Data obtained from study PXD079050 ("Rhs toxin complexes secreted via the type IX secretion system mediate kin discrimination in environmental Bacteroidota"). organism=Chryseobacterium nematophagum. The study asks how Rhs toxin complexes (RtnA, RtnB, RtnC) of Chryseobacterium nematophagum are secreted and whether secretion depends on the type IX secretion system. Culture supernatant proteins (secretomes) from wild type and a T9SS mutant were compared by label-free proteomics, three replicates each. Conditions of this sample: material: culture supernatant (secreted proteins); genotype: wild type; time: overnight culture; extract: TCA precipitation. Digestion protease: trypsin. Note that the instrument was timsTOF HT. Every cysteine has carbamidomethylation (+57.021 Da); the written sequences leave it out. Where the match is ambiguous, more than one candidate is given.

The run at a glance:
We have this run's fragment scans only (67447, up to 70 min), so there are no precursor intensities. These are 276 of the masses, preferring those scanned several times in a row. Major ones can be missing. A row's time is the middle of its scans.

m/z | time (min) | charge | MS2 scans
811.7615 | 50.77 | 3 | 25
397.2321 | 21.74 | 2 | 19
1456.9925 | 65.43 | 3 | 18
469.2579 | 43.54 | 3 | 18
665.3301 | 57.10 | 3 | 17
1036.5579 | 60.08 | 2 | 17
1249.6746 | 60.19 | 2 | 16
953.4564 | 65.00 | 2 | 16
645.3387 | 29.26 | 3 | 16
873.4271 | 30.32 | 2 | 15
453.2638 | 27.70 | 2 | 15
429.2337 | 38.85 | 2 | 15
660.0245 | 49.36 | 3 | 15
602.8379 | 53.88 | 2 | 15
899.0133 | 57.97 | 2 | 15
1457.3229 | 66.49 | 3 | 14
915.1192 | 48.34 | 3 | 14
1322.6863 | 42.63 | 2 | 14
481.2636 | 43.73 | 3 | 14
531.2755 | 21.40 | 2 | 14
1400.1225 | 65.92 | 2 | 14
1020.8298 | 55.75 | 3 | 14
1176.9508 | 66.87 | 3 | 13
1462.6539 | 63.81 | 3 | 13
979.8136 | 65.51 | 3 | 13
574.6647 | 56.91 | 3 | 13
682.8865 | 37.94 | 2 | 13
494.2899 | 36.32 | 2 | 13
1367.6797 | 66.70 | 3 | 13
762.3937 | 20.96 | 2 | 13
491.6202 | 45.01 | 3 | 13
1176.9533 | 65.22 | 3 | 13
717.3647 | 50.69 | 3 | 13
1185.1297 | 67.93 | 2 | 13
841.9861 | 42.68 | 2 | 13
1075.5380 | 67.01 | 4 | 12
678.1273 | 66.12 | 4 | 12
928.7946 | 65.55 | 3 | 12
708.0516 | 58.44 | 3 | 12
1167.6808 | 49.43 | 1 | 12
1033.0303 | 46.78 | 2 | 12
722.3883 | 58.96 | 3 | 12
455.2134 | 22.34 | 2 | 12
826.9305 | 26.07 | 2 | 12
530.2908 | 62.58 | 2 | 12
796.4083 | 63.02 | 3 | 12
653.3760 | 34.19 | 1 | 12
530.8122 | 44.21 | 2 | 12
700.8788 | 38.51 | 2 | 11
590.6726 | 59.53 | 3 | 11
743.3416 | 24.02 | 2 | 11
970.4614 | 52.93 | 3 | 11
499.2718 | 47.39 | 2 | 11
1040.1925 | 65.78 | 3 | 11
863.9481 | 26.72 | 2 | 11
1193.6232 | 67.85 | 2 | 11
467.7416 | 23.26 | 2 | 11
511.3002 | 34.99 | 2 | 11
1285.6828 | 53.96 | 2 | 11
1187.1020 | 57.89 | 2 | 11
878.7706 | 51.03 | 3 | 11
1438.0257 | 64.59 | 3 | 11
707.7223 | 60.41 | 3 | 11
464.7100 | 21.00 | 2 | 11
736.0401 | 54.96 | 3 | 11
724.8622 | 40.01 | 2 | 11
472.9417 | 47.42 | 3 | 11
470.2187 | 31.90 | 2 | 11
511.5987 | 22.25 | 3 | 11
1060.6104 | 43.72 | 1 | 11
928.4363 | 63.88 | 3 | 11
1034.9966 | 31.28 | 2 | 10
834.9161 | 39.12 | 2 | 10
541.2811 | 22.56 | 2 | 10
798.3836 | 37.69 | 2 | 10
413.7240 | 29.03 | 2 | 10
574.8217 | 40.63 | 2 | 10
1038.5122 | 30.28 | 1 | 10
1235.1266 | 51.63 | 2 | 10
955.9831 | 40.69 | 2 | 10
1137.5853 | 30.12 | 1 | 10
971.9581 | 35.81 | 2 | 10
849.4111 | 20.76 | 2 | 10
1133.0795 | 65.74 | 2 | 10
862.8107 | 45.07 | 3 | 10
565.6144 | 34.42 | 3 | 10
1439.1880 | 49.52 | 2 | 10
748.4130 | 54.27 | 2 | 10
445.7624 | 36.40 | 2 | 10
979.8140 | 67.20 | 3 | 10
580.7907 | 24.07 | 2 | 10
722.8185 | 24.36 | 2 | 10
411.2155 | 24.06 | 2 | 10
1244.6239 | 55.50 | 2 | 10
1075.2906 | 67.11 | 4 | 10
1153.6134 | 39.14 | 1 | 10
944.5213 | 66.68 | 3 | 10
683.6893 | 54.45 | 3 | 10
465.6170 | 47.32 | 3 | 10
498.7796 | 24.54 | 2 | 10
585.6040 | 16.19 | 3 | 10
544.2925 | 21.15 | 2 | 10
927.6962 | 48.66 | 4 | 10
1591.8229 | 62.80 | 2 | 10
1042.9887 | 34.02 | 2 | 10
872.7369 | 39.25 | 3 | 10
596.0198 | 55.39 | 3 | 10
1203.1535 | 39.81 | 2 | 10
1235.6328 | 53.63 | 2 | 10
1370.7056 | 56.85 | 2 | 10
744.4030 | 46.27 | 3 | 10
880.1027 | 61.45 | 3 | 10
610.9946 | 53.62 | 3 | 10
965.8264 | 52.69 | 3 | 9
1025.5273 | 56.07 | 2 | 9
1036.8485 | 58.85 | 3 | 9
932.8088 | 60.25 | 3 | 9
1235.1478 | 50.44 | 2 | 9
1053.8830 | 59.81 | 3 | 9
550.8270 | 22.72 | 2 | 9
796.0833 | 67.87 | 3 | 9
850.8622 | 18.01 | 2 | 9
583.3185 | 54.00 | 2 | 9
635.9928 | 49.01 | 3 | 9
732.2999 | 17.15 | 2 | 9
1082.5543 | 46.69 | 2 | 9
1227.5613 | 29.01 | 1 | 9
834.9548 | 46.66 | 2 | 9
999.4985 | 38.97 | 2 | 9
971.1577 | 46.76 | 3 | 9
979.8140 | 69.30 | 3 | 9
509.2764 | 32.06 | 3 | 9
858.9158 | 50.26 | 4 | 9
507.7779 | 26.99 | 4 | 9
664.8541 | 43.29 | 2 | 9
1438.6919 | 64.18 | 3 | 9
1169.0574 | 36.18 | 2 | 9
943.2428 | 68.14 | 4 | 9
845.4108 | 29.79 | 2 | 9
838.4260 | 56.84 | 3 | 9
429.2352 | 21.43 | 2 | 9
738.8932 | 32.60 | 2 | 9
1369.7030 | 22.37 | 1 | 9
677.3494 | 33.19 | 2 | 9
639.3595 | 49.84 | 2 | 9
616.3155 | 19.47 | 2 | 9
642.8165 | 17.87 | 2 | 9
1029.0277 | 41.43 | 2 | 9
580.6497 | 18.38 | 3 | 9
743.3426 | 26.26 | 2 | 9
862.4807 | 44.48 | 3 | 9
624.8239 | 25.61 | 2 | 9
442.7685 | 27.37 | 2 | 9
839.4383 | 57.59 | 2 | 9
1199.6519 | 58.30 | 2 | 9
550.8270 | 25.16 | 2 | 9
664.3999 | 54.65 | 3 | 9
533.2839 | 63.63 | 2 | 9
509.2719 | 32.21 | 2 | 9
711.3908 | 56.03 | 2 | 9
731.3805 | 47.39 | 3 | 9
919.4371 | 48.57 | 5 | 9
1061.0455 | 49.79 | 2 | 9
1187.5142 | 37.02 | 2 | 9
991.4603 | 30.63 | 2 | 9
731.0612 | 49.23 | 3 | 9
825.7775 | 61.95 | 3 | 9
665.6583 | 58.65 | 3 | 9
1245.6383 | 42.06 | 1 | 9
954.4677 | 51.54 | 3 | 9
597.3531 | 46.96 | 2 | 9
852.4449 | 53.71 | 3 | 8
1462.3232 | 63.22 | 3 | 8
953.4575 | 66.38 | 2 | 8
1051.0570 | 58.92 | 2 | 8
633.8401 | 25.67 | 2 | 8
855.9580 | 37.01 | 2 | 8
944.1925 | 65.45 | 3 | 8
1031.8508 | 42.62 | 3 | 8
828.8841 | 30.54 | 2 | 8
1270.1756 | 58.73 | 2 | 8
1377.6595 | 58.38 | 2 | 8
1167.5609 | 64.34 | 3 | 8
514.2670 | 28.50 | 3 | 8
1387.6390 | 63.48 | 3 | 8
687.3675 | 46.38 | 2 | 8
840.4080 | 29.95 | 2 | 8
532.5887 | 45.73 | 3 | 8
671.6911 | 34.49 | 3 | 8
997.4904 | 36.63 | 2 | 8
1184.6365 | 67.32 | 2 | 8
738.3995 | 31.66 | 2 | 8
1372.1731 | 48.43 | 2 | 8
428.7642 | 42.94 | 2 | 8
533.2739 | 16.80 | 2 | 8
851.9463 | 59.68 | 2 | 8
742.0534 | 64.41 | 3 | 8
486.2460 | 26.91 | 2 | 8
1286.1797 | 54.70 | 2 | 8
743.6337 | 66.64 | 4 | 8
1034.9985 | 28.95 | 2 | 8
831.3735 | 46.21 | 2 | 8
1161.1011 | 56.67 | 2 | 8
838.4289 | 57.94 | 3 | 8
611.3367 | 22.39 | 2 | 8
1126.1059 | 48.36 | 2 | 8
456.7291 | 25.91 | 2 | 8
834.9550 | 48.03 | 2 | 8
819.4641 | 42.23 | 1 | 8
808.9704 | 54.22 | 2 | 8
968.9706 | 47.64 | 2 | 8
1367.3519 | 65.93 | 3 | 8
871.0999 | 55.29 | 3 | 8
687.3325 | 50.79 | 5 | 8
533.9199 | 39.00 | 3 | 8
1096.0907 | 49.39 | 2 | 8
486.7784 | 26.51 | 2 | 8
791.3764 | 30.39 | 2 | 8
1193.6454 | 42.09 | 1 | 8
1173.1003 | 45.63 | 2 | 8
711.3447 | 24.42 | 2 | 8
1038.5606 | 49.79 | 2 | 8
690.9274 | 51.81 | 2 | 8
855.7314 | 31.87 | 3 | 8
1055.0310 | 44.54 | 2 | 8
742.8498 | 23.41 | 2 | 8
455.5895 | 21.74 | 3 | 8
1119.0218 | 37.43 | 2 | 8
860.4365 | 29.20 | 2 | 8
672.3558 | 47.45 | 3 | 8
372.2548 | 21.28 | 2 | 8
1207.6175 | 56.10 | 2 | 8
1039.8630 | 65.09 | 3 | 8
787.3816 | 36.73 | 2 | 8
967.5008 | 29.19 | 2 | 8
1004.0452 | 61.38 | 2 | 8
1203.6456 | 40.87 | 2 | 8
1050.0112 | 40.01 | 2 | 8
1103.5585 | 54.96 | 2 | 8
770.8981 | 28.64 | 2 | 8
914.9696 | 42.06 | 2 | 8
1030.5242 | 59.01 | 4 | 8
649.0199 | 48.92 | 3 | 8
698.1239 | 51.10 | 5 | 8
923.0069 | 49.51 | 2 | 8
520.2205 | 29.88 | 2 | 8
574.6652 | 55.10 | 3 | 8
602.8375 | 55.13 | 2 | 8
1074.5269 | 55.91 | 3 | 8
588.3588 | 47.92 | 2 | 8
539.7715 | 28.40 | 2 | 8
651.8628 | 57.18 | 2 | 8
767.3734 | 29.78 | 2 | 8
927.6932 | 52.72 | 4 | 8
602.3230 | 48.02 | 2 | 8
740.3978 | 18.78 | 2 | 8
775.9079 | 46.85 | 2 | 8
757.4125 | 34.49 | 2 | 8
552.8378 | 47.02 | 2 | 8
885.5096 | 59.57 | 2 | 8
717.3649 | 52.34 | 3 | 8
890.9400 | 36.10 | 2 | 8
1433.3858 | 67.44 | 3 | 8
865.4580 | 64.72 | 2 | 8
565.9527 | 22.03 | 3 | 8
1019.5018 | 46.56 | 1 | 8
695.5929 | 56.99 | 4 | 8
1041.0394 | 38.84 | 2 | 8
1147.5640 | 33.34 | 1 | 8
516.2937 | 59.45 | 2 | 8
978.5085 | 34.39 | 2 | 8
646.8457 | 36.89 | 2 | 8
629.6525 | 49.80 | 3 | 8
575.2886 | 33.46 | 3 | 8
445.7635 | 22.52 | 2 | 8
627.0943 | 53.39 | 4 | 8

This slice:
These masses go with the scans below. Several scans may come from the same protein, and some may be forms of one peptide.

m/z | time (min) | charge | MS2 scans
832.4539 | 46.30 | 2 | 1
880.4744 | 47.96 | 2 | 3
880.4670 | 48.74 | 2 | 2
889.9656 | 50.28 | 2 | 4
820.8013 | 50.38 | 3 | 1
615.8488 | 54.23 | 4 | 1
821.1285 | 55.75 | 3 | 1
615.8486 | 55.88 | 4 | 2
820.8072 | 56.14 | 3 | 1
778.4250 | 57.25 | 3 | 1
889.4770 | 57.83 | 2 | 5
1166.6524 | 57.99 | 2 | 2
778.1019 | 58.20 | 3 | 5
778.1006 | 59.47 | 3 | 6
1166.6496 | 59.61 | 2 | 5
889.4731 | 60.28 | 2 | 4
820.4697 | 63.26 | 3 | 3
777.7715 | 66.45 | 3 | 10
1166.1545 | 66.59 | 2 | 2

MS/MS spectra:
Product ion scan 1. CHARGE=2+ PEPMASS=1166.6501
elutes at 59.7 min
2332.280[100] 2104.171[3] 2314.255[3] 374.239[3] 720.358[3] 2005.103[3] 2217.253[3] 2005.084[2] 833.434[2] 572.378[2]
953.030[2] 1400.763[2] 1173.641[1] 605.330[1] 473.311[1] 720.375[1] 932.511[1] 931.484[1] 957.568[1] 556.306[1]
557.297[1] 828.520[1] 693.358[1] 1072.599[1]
Putative peptide: N(+0.98)LVTGAYLVNITDEAGKVVLNK (0.98)
Peak assignments:
ion	m/z
y3+	374.239
y4+	473.311
b6+	557.297
y5+	572.378
b7+	720.358
y8+	828.520
b8+	833.434
b9+	932.511
y9+	957.568
y10+	1072.599
y11+	1173.641
y13+	1400.763
y19+	2005.103
y20+	2104.171
y21+	2217.253
prec+	2332.280

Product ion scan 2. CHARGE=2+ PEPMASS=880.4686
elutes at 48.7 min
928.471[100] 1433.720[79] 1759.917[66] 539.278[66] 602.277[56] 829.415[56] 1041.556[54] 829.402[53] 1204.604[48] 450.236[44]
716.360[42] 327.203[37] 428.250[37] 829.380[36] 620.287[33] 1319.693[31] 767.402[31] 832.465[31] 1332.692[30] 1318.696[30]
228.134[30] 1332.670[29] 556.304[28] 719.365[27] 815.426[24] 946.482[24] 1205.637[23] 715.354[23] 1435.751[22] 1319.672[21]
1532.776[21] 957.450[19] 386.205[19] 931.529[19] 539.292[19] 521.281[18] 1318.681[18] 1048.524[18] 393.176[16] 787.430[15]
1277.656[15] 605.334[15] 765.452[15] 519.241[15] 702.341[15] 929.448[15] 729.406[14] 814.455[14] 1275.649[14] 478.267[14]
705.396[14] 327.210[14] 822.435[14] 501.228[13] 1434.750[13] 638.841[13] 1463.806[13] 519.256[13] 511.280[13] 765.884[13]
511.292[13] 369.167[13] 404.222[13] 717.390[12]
Putative peptide: unassigned

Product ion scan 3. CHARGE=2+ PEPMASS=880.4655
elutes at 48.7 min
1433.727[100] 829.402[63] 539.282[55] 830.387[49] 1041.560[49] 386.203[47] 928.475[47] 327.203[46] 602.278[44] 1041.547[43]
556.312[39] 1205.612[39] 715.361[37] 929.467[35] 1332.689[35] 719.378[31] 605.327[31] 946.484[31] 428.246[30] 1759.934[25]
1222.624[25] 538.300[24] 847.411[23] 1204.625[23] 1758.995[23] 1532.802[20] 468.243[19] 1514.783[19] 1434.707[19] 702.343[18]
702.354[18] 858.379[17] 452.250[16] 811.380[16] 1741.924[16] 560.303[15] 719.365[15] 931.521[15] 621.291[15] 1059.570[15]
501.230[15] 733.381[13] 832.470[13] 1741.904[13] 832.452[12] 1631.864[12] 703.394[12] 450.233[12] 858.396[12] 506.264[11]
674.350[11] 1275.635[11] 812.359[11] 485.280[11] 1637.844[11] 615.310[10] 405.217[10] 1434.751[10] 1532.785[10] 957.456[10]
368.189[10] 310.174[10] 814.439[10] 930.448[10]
Putative peptide: NLVTGAYLVNITDE(-18.01)AGK (0.75); NLVTGAYLVNITD(-18.01)EAGK (0.10)
Peak assignments (first sequence):
ion	m/z
b3-NH3+	310.174
b3+	327.203
y4-H2O+	368.189
y4+	386.203
int(GAYL)	405.217
b4+	428.246
b5-NH3+	468.243
b5+	485.280
y5+	501.230
b6-H2O+	538.300
b6-NH3+	539.282
b6+	556.312
y6+	602.278
b7-NH3+	702.343
y7+	715.361
b7+	719.378
y8-H2O+	811.380
b8-H2O+	814.439
y8+	829.402
b8+	832.452
y9+	928.475
b9+	931.521
y10+	1041.560
y11+	1204.625
y12+	1275.635
y13+	1332.689
y14+	1433.727
y15-H2O+	1514.783
y15+	1532.802
prec+	1759.934

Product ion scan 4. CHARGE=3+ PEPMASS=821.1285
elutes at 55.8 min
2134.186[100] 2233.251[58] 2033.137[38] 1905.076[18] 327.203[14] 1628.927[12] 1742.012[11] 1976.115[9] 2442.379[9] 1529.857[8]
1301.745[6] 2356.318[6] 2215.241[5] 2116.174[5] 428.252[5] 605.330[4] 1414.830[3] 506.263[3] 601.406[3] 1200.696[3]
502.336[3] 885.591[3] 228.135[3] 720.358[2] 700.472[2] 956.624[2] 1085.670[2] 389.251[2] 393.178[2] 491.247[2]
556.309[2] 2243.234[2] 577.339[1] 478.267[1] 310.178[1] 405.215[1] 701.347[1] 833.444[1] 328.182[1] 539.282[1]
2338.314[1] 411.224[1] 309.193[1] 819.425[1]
Putative peptide: NLVTGAYLVN(+0.98)ITDEAGKVVLNKK at M+1 (0.85)
Peak assignments:
ion	m/z
b2+	228.135
b3-H2O+	309.193
b3-NH3+	310.178
b3+	327.203
y3+	389.251
int(TGAY)	393.178
int(GAYL)	405.215
b4-NH3+	411.224
b4+	428.252
y4+	502.336
b6-NH3+	539.282
b6+	556.309
y5+	601.406
y6+	700.472
y8+	885.591
y9+	956.624
y10+	1085.670
y11+	1200.696
y12+	1301.745
y13+	1414.830
y14+	1529.857
y15+	1628.927
y16+	1742.012
y17+	1905.076
y18+	1976.115
y19+	2033.137
y20-H2O+	2116.174
y20+	2134.186
y21-H2O+	2215.241
y21+	2233.251

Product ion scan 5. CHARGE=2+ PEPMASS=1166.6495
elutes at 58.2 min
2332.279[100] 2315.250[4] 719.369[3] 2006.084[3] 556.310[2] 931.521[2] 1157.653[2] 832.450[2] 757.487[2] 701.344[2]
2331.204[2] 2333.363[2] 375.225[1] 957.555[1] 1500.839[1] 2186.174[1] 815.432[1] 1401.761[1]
Putative peptide: NLVTGAYLVNITDEAGKVVLN(+0.98)K (0.65); NLVTGAYLVN(+0.98)ITDEAGKVVLNK (0.20)
Peak assignments (first sequence):
ion	m/z
y3+	375.225
b6+	556.310
b7+	719.369
b8-NH3+	815.432
b8+	832.450
b9+	931.521
prec-H2O++	1157.653
y13+	1401.761
y14+	1500.839
y19+	2006.084
b21+	2186.174
prec+	2332.279

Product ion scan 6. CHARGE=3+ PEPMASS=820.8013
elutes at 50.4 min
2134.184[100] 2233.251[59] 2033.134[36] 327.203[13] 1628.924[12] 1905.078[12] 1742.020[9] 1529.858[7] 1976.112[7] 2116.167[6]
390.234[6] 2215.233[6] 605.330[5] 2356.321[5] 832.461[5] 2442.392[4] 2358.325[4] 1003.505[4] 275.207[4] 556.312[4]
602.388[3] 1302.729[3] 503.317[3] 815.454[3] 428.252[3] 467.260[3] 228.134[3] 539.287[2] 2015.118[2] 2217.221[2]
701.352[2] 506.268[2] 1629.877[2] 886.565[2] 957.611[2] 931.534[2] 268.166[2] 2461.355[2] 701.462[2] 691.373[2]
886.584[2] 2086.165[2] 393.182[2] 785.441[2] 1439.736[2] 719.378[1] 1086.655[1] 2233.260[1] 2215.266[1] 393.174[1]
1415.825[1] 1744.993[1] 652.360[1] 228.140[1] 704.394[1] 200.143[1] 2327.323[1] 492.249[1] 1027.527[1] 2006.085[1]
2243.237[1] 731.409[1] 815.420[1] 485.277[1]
Putative peptide: NLVTGAYLVNITDEAGKVVLN(+0.98)KK (0.98)
Peak assignments:
ion	m/z
a2+	200.143
b2+	228.134
y2+	275.207
b3+	327.203
y3+	390.234
b4+	428.252
b5-H2O+	467.260
b5+	485.277
y4+	503.317
b6-NH3+	539.287
b6+	556.312
y5+	602.388
y6+	701.462
b7+	719.378
b8-NH3+	815.420
b8+	832.461
y8+	886.565
b9+	931.534
y9+	957.611
y10+	1086.655
y12+	1302.729
y13+	1415.825
y14+	1529.858
y15+	1628.924
y16+	1742.020
y17+	1905.078
y18+	1976.112
y19-H2O+	2015.118
y19+	2033.134
y20-H2O+	2116.167
y20+	2134.184
y21-H2O+	2215.233
y21+	2233.251

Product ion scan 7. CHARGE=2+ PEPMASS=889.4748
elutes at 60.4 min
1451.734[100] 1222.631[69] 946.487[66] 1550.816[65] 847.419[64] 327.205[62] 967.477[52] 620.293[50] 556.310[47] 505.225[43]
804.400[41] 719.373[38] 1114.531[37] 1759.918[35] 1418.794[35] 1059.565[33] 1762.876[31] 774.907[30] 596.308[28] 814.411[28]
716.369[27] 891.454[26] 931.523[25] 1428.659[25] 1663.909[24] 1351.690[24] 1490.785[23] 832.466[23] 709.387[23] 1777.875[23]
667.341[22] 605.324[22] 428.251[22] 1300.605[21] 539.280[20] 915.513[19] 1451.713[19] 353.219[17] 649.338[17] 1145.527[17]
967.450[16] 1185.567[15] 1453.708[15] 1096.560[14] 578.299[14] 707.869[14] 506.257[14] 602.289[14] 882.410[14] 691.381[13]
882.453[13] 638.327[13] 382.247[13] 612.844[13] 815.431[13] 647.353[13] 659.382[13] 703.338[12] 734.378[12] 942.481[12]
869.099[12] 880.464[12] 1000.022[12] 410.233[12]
Relative to scan 6, this peptide measures about 682.45 Da lighter. The peaks in common include scan 6's b3+, b4+, b6+, b7+, b8+ and b9+. Shifted by that mass: scan 6's y12+ to 620.293 (y6+ here), y14+ to 847.419 (y8+ here), y15+ to 946.487 (y9+ here), y16+ to 1059.565 (y10+ here), y17+ to 1222.631 (y11+ here).
Putative peptide: NLVTGAYLVNITDEAGK (0.99)
Peak assignments:
ion	m/z
b3+	327.205
b4-H2O+	410.233
b4+	428.251
b6-NH3+	539.280
b6+	556.310
y6-H2O+	602.289
y6+	620.293
y12-H2O++	638.327
y13-NH3++	667.341
a7+	691.381
b7+	719.373
b8-NH3+	815.431
b8+	832.466
y8+	847.419
prec-H2O++	880.464
b9+	931.523
y9+	946.487
y10+	1059.565
y11+	1222.631
y14+	1451.734
y15+	1550.816
y16+	1663.909

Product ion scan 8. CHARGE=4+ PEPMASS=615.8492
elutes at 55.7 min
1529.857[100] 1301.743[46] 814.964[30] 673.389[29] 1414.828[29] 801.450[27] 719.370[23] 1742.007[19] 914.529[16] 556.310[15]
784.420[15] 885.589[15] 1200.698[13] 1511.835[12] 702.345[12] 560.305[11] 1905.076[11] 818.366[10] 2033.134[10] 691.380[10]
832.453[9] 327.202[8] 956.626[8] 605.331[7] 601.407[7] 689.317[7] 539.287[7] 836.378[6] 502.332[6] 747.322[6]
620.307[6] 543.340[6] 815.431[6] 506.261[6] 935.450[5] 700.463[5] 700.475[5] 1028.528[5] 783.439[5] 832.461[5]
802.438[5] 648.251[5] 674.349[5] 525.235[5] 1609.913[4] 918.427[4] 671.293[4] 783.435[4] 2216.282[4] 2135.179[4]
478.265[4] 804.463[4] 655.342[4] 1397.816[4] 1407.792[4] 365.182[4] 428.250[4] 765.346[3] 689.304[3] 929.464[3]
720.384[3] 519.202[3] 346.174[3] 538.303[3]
Same neutral mass as scan 6, at another charge, but 5 min later. A modification may sit on another residue here, which would move the fragments between the two sites. Shared peaks include that scan's b4+, b6+, b7+, b8+, y14+, y16+, y17+ and y19+.
Putative peptide: NLVTGAYLVN(+0.98)ITDEAGKVVLNKK (0.95)
Peak assignments:
ion	m/z
b3+	327.202
b4+	428.250
y4+	502.332
b6-H2O+	538.303
b6-NH3+	539.287
y10++	543.340
b6+	556.310
y5+	601.407
a7+	691.380
y6+	700.475
b7-NH3+	702.345
b7+	719.370
a8+	804.463
y15++	814.964
b8-NH3+	815.431
b8+	832.453
y8+	885.589
y9+	956.626
y11+	1200.698
y12+	1301.743
y13-NH3+	1397.816
y13+	1414.828
y14-H2O+	1511.835
y14+	1529.857
y16+	1742.007
y17+	1905.076
y19+	2033.134

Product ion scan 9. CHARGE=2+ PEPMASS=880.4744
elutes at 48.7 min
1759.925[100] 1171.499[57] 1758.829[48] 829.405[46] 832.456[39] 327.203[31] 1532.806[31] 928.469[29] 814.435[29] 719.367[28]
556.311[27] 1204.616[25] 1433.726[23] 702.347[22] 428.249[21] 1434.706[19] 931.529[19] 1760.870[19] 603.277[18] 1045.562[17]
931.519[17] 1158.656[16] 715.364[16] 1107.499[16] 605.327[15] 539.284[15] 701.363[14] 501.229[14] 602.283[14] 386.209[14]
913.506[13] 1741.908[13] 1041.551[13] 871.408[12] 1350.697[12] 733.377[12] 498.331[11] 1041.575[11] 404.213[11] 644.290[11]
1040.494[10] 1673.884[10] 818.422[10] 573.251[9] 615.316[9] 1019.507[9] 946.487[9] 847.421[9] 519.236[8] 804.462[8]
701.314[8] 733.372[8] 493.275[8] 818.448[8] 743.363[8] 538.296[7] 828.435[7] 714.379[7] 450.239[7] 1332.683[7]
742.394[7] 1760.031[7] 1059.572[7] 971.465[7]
Putative peptide: NLVTGAYLVNIT(-18.01)DEAGK (0.45); NLVTGAYLVNITD(-18.01)EAGK (0.35); NLVTGAYLVNITDE(-18.01)AGK (0.05)
Peak assignments (first sequence):
ion	m/z
b3+	327.203
y4-H2O+	386.209
y4+	404.213
b4+	428.249
y5-H2O+	501.229
y5+	519.236
b6-H2O+	538.296
b6-NH3+	539.284
b6+	556.311
y6+	602.283
b7-H2O+	701.363
b7-NH3+	702.347
y7+	715.364
b7+	719.367
a8+	804.462
b8-H2O+	814.435
y8+	829.405
b8+	832.456
b9-H2O+	913.506
y9+	928.469
b9+	931.529
y10+	1041.551
b10+	1045.562
b11+	1158.656
y11+	1204.616
y13+	1332.683
y14+	1433.726
y15+	1532.806
prec+	1759.925

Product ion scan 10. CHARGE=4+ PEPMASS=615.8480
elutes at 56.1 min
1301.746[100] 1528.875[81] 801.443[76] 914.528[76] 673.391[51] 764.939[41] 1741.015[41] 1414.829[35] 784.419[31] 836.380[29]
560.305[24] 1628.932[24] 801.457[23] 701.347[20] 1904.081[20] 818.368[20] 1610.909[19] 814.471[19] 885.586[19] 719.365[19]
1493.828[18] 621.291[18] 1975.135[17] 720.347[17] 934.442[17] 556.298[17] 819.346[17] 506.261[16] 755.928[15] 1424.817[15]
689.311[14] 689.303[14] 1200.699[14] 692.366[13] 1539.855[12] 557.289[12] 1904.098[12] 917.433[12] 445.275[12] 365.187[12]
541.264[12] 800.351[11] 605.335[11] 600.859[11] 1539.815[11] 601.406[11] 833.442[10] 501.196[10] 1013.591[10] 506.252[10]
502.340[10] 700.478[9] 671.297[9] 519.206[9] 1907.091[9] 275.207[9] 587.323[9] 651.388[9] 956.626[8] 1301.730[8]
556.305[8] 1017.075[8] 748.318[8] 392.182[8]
The same precursor as scan 8 and at about the same time. A modification may sit on another residue here, which would move the fragments between the two sites. Recurring here: scan 8's y4+, y5+, y6+, y8+, y9+, y11+, y12+ and y13+.
Putative peptide: N(+0.98)LVTGAYLVNITDEAGKVVLNKK (0.55)
Peak assignments:
ion	m/z
y2+	275.207
y4+	502.340
b6+	557.289
y11++	600.859
y5+	601.406
a7+	692.366
y6+	700.478
b7+	720.347
y14-H2O++	755.928
y14++	764.939
y15++	814.471
b8+	833.442
y8+	885.586
y9+	956.626
y11+	1200.699
y12+	1301.746
y13+	1414.829
y14+	1528.875
y15-NH3+	1610.909
y16+	1741.015
y17+	1904.081
y18+	1975.135

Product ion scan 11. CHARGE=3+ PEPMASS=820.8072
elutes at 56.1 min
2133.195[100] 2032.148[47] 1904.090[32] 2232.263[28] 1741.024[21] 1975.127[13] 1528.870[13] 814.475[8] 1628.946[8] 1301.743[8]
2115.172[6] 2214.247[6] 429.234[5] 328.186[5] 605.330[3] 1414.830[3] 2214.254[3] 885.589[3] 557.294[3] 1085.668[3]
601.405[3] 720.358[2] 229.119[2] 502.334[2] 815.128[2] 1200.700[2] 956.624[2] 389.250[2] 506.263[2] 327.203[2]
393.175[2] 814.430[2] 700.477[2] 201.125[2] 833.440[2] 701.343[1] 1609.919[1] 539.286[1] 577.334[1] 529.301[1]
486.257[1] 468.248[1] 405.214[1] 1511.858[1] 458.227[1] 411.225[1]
The same neutral mass as scan 8, at another charge and at about the same time. A modification may sit on another residue here, which would move the fragments between the two sites. Shared peaks include scan 8's y4+, y5+, y6+, y8+, y9+, y11+, y12+ and y13+.
Putative peptide: N(+0.98)LVTGAYLVNITDEAGKVVLNKK (0.90)
Peak assignments:
ion	m/z
a2+	201.125
b2+	229.119
int(LVN)	327.203
b3+	328.186
y3+	389.250
int(TGAY)	393.175
int(GAYL)	405.214
b4-H2O+	411.225
b4+	429.234
b5-H2O+	468.248
b5+	486.257
y4+	502.334
a6+	529.301
b6-H2O+	539.286
b6+	557.294
y5+	601.405
y6+	700.477
b7+	720.358
y15++	814.475
prec-NH3+++	815.128
b8+	833.440
y8+	885.589
y9+	956.624
y10+	1085.668
y11+	1200.700
y12+	1301.743
y13+	1414.830
y14-NH3+	1511.858
y14+	1528.870
y15-H2O+	1609.919
y16+	1741.024
y17+	1904.090
y18+	1975.127
y19+	2032.148
y20-H2O+	2115.172
y20+	2133.195
y21-H2O+	2214.247
y21+	2232.263

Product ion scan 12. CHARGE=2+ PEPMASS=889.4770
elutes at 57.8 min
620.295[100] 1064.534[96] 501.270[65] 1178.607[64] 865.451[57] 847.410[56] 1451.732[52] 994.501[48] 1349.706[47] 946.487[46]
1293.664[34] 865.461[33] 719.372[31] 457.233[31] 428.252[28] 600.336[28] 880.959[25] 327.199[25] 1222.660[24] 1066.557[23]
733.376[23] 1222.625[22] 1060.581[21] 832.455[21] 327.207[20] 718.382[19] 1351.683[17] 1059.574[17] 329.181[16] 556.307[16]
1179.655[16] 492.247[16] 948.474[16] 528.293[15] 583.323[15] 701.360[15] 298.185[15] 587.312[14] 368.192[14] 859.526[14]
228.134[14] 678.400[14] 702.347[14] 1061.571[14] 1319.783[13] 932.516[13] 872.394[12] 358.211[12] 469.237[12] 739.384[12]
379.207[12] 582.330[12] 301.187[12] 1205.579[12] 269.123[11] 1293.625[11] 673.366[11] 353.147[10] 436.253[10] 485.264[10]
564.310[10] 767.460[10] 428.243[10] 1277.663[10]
The same precursor as scan 7, but 3 min earlier. Shared peaks include scan 7's b7+, b8+, y6+, y8+, y9+, y10+, y11+ and y14+.
Putative peptide: NLVTGAYLVNITDEAGK (0.99)
Peak assignments:
ion	m/z
b2+	228.134
b3+	327.199
int(NIT)	329.181
b4+	428.252
b5+	485.264
b6+	556.307
y6+	620.295
b7-H2O+	701.360
b7-NH3+	702.347
b7+	719.372
y7+	733.376
b8+	832.455
y8+	847.410
prec-NH3++	880.959
y9+	946.487
y10+	1059.574
y10+ iso1	1060.581
y11+	1222.625
y12+	1293.664
y14+	1451.732

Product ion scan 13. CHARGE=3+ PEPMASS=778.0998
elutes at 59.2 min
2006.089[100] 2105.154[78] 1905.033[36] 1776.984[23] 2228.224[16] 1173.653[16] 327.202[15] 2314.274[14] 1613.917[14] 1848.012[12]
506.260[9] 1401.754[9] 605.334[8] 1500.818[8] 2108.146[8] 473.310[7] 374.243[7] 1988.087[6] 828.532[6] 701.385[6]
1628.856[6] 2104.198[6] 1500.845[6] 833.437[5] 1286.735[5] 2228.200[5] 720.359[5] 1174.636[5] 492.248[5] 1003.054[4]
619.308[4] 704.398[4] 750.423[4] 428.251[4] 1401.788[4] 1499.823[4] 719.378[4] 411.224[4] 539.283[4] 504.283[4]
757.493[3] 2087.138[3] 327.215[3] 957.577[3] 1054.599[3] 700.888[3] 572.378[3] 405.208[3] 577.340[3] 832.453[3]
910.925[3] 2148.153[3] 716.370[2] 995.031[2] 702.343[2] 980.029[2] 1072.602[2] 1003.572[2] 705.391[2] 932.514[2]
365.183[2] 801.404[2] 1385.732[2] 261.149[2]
Same neutral mass as scan 1, in a different charge state and at about the same time. A modification may sit on another residue here, which would move the fragments between the two sites. Shared peaks include scan 1's y3+, y4+, y5+, y8+, y9+, y10+ and y11+.
Putative peptide: NLVTGAYLVN(+0.98)ITDEAGKVVLNK (0.95)
Peak assignments:
ion	m/z
b3+	327.202
y3+	374.243
b4-NH3+	411.224
b4+	428.251
y4+	473.310
b6-NH3+	539.283
y5+	572.378
y13++	701.385
b7-NH3+	702.343
b7+	719.378
y7+	757.493
y8+	828.532
b8+	832.453
y9+	957.577
b19++	980.029
y19-NH3++	995.031
y10-H2O+	1054.599
y10+	1072.602
y11+	1173.653
y12+	1286.735
y13+	1401.754
y14+	1500.818
y15+	1613.917
y16+	1776.984
y17+	1848.012
y18+	1905.033
y19-H2O+	1988.087
y19+	2006.089
y20-H2O+	2087.138
y20+	2105.154

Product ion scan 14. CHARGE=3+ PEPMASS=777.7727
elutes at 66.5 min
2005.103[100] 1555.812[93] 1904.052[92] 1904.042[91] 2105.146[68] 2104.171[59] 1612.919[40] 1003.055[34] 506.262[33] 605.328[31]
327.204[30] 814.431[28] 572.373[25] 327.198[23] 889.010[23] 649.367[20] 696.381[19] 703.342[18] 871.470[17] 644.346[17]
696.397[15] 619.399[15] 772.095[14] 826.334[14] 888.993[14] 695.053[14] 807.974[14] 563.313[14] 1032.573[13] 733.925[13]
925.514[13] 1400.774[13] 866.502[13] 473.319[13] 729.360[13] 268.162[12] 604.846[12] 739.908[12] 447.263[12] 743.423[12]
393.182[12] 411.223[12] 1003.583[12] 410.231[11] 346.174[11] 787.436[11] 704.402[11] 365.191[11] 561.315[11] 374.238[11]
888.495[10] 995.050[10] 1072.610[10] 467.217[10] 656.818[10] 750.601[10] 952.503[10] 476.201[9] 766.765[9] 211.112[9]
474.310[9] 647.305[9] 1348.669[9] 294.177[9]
Compared with scan 13, this peptide measures about 0.98 Da lighter. The peaks in common include that scan's b3+, y3+, y5+ and y10+. Moved by the same mass: scan 13's y13+ to 1400.774, y15+ to 1612.919, y18+ to 1904.052, y19+ to 2005.103, y20+ to 2104.171.
Putative peptide: NLVTGAYLVNITDEAGKVVLNK (0.90)
Peak assignments:
ion	m/z
b3+	327.204
y3+	374.238
b4-NH3+	411.223
int(AYLV)	447.263
y5+	572.373
prec-NH3+++	772.095
b17-H2O++	871.470
y16++	888.495
y16++ iso1	888.993
y19++	1003.055
y10+	1072.610
y13+	1400.774
y15+	1612.919
y18+	1904.052
y19+	2005.103
y20+	2104.171

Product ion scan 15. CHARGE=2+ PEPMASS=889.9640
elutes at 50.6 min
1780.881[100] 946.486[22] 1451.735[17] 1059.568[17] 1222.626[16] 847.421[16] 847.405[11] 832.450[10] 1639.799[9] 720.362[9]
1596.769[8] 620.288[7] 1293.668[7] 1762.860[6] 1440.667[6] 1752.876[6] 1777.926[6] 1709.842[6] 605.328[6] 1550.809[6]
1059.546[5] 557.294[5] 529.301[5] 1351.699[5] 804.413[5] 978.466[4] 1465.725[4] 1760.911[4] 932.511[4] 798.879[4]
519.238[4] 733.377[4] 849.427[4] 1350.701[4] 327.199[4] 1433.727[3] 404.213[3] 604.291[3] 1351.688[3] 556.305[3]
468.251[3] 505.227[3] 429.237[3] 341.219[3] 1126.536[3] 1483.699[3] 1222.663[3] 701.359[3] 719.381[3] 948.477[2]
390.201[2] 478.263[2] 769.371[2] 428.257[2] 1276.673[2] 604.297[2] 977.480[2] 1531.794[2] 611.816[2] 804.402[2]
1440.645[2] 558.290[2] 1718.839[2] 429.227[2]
Against scan 12, the neutral mass is about 0.97 Da heavier. Shared peaks include scan 12's y6+, y7+, y8+, y9+, y10+, y11+, y12+ and y14+. Shifted by that mass: that scan's b4+ to 429.237, b6+ to 557.294, b7+ to 720.362.
Putative peptide: N(+0.98)LVTGAYLVNITDEAGK (0.98)
Peak assignments:
ion	m/z
y4+	404.213
b4+	429.237
b5-H2O+	468.251
y5+	519.238
a6+	529.301
b6+	557.294
y11++	611.816
y6+	620.288
b7+	720.362
y7+	733.377
y16++	832.450
y8+	847.421
b9+	932.511
y9+	946.486
y10+	1059.568
y11+	1222.626
y12+	1293.668
y13+	1350.701
y13+ iso1	1351.699
y14-H2O+	1433.727
y14+	1451.735
y15+	1550.809

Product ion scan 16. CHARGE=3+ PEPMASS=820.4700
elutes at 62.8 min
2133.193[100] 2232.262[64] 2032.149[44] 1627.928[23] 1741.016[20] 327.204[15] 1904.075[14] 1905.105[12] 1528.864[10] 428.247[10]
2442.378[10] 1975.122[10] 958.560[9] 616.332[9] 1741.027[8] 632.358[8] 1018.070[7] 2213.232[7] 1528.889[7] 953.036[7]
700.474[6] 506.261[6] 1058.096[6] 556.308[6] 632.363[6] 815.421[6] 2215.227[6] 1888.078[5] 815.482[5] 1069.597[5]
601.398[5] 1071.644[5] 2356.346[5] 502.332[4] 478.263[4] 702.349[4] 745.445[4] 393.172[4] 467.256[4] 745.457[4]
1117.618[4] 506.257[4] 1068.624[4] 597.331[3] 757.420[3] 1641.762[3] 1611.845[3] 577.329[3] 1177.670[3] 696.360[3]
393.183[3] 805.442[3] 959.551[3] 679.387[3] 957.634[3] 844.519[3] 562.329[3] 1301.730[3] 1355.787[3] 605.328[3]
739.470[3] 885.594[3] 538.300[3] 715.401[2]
Against scan 8, this peptide measures about 0.98 Da lighter. Recurring here: scan 8's b3+, b4+, b6+, y4+, y5+, y6+, y8+ and y12+. Moved by the same mass: scan 8's y14+ to 1528.864, y16+ to 1741.027, y17+ to 1904.075, y19+ to 2032.149.
Putative peptide: NLVTGAYLVNITDEAGKVVLNKK (0.99)
Peak assignments:
ion	m/z
b3+	327.204
b4+	428.247
b5-H2O+	467.256
y4+	502.332
b6-H2O+	538.300
b6+	556.308
y5+	601.398
y6+	700.474
b7-NH3+	702.349
b8-NH3+	815.421
y8+	885.594
y20-H2O++	1058.096
y10-NH3+	1068.624
y12+	1301.730
y14+	1528.864
y15+	1627.928
y16+	1741.027
y17+	1904.075
y18+	1975.122
y19+	2032.149
y20+	2133.193
y21-NH3+	2215.227
y21+	2232.262
Probable co-eluting peptide: SIQSVTVVNSSGGGILNVLALTAEK, 3+, precursor 819.79. Ions: b6+ 616.332, y6+ 632.363, b7+ 715.401, y7+ 745.445, y8+ 844.519, y9+ 958.560, y10+ 1071.644, y14+ 1355.787

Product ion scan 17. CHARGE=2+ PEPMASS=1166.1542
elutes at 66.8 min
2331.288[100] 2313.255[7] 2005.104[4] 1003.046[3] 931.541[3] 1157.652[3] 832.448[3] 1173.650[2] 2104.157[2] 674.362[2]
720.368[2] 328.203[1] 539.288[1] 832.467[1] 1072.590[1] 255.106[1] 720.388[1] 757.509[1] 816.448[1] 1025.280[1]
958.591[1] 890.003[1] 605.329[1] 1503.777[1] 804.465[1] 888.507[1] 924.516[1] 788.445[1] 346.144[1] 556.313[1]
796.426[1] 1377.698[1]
Same neutral mass as scan 14, at another charge and at about the same time. Shared peaks include that scan's y10+, y16++, y19+, y19++ and y20+.
Putative peptide: NLVTGAYLVNITDEAGKVVLNK (0.90)
Peak assignments:
ion	m/z
b6-NH3+	539.288
b6+	556.313
a8+	804.465
b8+	832.448
y16++	888.507
b9+	931.541
y19++	1003.046
y10+	1072.590
prec-NH3++	1157.652
y11+	1173.650
b14+	1503.777
y19+	2005.104
y20+	2104.157
prec+	2331.288

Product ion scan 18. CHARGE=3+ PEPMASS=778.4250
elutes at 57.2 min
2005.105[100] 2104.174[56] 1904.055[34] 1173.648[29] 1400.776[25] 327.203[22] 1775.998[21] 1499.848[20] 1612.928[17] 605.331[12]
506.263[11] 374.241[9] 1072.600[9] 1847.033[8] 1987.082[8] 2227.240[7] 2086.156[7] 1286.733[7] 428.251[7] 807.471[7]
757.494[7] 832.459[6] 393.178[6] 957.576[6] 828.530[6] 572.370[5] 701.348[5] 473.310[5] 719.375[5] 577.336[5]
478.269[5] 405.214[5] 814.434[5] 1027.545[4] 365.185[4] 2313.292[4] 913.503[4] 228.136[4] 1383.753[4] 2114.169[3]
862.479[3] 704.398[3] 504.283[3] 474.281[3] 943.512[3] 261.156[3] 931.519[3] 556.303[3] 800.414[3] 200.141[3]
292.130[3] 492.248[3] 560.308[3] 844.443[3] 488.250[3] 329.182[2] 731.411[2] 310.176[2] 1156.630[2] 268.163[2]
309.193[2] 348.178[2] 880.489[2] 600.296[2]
Putative peptide: NLVTGAYLVN(+0.98)ITDEAGKVVLNK at M+1 (0.90)
Peak assignments:
ion	m/z
a2+	200.141
b2+	228.136
y2+	261.156
int(GAY)	292.130
b3-H2O+	309.193
b3-NH3+	310.176
b3+	327.203
int(VTGA)	329.182
y3+	374.241
int(TGAY)	393.178
int(GAYL)	405.214
b4+	428.251
y4+	473.310
b6+	556.303
y5+	572.370
b7+	719.375
y7+	757.494
y8+	828.530
b8+	832.459
b9+	931.519
y9+	957.576
y10+	1072.600
y11-NH3+	1156.630
y11+	1173.648
y12+	1286.733
y13-H2O+	1383.753

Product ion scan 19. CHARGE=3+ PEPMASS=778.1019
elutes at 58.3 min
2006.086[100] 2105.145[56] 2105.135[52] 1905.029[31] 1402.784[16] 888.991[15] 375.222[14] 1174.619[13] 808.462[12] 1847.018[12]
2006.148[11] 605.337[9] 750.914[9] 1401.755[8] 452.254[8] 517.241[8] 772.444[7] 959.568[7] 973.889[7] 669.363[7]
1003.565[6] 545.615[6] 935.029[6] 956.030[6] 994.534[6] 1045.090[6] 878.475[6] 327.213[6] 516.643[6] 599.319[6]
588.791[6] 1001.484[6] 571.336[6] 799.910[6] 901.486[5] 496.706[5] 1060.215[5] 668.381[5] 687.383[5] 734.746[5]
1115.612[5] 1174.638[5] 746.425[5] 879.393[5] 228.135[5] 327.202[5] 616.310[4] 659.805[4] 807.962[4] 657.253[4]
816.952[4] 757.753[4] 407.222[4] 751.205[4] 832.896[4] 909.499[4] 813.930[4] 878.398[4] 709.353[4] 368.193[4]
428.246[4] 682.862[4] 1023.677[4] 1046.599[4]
The same precursor as scan 13. A modification may sit on another residue here, which would move the fragments between the two sites. Recurring here: scan 13's b3+, b4+, y13+, y18+, y19+ and y20+.
Putative peptide: NLVTGAYLVNITDEAGKVVLN(+0.98)K (0.85)
Peak assignments:
ion	m/z
b2+	228.135
b3+	327.202
y3+	375.222
b4+	428.246
y19+++	669.363
y14++	750.914
y16++	888.991
y19-H2O++	994.534
y11+	1174.638
y13+	1401.755
y18+	1905.029
y19+	2006.086
y20+	2105.145

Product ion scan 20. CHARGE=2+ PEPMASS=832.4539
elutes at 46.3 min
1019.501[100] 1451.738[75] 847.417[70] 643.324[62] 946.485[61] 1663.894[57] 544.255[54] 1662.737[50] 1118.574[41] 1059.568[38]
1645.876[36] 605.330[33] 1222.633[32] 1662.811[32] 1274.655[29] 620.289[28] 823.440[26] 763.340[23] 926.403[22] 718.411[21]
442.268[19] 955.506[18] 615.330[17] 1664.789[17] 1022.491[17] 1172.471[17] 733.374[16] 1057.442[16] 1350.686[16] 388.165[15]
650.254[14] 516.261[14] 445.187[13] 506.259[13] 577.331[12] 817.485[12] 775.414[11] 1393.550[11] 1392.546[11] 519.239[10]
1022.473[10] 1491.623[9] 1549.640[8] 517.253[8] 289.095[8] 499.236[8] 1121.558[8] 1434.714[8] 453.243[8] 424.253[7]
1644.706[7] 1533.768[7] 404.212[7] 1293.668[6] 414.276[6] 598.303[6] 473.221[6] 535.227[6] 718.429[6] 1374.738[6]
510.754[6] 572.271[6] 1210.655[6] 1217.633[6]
Against scan 7, the neutral mass is about 114.04 Da lighter. The peaks in common include scan 7's y6+, y8+, y9+, y10+, y11+ and y14+. Shifted by that mass: that scan's b6+ to 442.268 (b5+ here), b7+ to 605.330 (b6+ here), b8+ to 718.411 (b7+ here), b9+ to 817.485 (b8+ here).
Putative peptide: LVTGAYLVNITDEAGK (0.99)
Peak assignments:
ion	m/z
y4+	404.212
b5-H2O+	424.253
b5+	442.268
y5+	519.239
a6+	577.331
b6+	605.330
y6+	620.289
b7+	718.411
y7+	733.374
b8+	817.485
prec-H2O++	823.440
y8+	847.417
y9+	946.485
y10+	1059.568
y11+	1222.633
y12+	1293.668
y13+	1350.686
y14-NH3+	1434.714
y14+	1451.738
y15-NH3+	1533.768
prec+	1663.894

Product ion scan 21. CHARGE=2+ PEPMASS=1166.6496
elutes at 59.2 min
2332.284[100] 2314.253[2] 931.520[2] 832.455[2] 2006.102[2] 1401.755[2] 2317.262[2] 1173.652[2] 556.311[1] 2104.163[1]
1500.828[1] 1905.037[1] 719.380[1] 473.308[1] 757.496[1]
Same neutral mass as scan 19, at another charge. A modification may sit on another residue here, which would move the fragments between the two sites. Shared peaks include scan 19's y13+, y18+ and y19+.
Putative peptide: NLVTGAYLVN(+0.98)ITDEAGKVVLNK (0.85)
Peak assignments:
ion	m/z
y4+	473.308
b6+	556.311
b7+	719.380
y7+	757.496
b8+	832.455
b9+	931.520
y11+	1173.652
y13+	1401.755
y14+	1500.828
y18+	1905.037
y19+	2006.102
prec+	2332.284

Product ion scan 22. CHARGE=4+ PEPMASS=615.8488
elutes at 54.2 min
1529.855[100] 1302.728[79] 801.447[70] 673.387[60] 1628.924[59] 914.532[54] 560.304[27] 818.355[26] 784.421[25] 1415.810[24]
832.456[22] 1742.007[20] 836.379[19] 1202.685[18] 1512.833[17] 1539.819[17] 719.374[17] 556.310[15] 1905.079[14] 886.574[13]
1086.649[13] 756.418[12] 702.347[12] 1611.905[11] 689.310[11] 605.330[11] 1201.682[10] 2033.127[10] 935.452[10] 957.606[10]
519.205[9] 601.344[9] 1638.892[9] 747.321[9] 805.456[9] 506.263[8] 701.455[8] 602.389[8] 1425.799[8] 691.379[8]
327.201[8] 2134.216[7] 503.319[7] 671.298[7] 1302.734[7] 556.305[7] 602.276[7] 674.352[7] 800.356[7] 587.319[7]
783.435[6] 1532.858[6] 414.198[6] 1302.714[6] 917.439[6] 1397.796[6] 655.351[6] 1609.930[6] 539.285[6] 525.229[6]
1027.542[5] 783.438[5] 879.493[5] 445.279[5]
Same precursor as scan 8. A modification may sit on another residue here, which would move the fragments between the two sites. Shared peaks include that scan's b3+, b6+, b7+, b8+, y14+, y16+, y17+ and y19+.
Putative peptide: NLVTGAYLVNITDEAGKVVLN(+0.98)KK (0.95)
Peak assignments:
ion	m/z
b3+	327.201
y4+	503.319
b6-NH3+	539.285
b6+	556.310
y11++	601.344
y5+	602.389
a7+	691.379
y6+	701.455
b7-NH3+	702.347
b7+	719.374
y14-H2O++	756.418
b8+	832.456
y8+	886.574
y9+	957.606
y10+	1086.649
y11+	1201.682
y12+	1302.728
y13-H2O+	1397.796
y13+	1415.810
y14-NH3+	1512.833
y14+	1529.855
y15-NH3+	1611.905
y15+	1628.924
y16+	1742.007
y17+	1905.079
y19+	2033.127

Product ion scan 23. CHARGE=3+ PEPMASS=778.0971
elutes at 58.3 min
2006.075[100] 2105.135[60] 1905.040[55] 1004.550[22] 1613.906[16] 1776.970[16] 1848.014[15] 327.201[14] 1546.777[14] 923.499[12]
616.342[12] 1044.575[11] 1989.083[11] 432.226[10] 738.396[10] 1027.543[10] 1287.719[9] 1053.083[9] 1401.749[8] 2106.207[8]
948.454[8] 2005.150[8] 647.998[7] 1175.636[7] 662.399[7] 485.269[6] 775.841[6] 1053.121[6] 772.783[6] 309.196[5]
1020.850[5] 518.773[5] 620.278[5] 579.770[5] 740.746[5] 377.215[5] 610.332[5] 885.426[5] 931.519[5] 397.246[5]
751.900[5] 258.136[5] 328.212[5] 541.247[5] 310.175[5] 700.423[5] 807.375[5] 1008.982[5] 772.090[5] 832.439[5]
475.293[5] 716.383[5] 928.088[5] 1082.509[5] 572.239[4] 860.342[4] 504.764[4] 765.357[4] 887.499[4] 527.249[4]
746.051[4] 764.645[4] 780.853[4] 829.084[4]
Same precursor as scan 13. A modification may sit on another residue here, which would move the fragments between the two sites. Shared peaks include scan 13's b3+, y13+, y15+, y16+, y17+, y18+, y19+ and y20+.
Putative peptide: NLVTGAYLVNITDEAGKVVLN(+0.98)K (0.65); NLVTGAYLVN(+0.98)ITDEAGKVVLNK (0.10)
Peak assignments (first sequence):
ion	m/z
b3-H2O+	309.196
b3-NH3+	310.175
b3+	327.201
b5+	485.269
prec-H2O+++	772.090
b9+	931.519
b10-H2O+	1027.543
y20-NH3++	1044.575
y20++	1053.083
y12+	1287.719
y13+	1401.749
y15+	1613.906
y16+	1776.970
y17+	1848.014
y18+	1905.040
y19-NH3+	1989.083
y19+	2006.075
y20+	2105.135

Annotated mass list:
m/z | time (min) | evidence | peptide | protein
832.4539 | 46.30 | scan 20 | LVTGAYLVNITDEAGK | T9SS C-terminal target domain-containing protein (A0A3M7LGI3)
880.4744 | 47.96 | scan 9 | NLVTGAYLVNIT(-18.01)DEAGK (site uncertain) | T9SS C-terminal target domain-containing protein (A0A3M7LGI3)
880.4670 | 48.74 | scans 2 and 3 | NLVTGAYLVNITDE(-18.01)AGK (site uncertain) | T9SS C-terminal target domain-containing protein (A0A3M7LGI3)
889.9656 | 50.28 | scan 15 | N(+0.98)LVTGAYLVNITDEAGK | T9SS C-terminal target domain-containing protein (A0A3M7LGI3)
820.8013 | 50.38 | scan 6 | NLVTGAYLVNITDEAGKVVLN(+0.98)KK | T9SS C-terminal target domain-containing protein (A0A3M7LGI3)
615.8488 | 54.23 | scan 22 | NLVTGAYLVNITDEAGKVVLN(+0.98)KK | T9SS C-terminal target domain-containing protein (A0A3M7LGI3)
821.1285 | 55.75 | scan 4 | NLVTGAYLVN(+0.98)ITDEAGKVVLNKK at M+1 | T9SS C-terminal target domain-containing protein (A0A3M7LGI3)
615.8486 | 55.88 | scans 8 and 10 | NLVTGAYLVN(+0.98)ITDEAGKVVLNKK | T9SS C-terminal target domain-containing protein (A0A3M7LGI3)
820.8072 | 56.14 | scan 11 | N(+0.98)LVTGAYLVNITDEAGKVVLNKK | T9SS C-terminal target domain-containing protein (A0A3M7LGI3)
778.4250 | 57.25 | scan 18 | NLVTGAYLVN(+0.98)ITDEAGKVVLNK at M+1 | T9SS C-terminal target domain-containing protein (A0A3M7LGI3)
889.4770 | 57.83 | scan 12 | NLVTGAYLVNITDEAGK | T9SS C-terminal target domain-containing protein (A0A3M7LGI3)
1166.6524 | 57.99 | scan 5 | NLVTGAYLVNITDEAGKVVLN(+0.98)K (site uncertain) | T9SS C-terminal target domain-containing protein (A0A3M7LGI3)
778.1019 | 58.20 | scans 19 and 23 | NLVTGAYLVNITDEAGKVVLN(+0.98)K | T9SS C-terminal target domain-containing protein (A0A3M7LGI3)
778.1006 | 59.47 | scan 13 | NLVTGAYLVN(+0.98)ITDEAGKVVLNK | T9SS C-terminal target domain-containing protein (A0A3M7LGI3)
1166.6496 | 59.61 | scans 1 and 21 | N(+0.98)LVTGAYLVNITDEAGKVVLNK | T9SS C-terminal target domain-containing protein (A0A3M7LGI3)
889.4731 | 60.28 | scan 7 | NLVTGAYLVNITDEAGK | T9SS C-terminal target domain-containing protein (A0A3M7LGI3)
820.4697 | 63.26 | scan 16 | NLVTGAYLVNITDEAGKVVLNKK | T9SS C-terminal target domain-containing protein (A0A3M7LGI3)
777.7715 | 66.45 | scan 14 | NLVTGAYLVNITDEAGKVVLNK | T9SS C-terminal target domain-containing protein (A0A3M7LGI3)
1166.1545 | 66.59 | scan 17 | NLVTGAYLVNITDEAGKVVLNK | T9SS C-terminal target domain-containing protein (A0A3M7LGI3)

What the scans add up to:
- Scans 1, 3, 4, 5, 6, 7, 8, 9, 11, 12, 13, 14, 15, 16, 17, 18, 19, 20, 21 and 22: 4 peptides of T9SS C-terminal target domain-containing protein (D1632_00030, A0A3M7LGI3). These scans cover residues 361-383 of its 388 residues. Scans 10 and 23 may belong here too.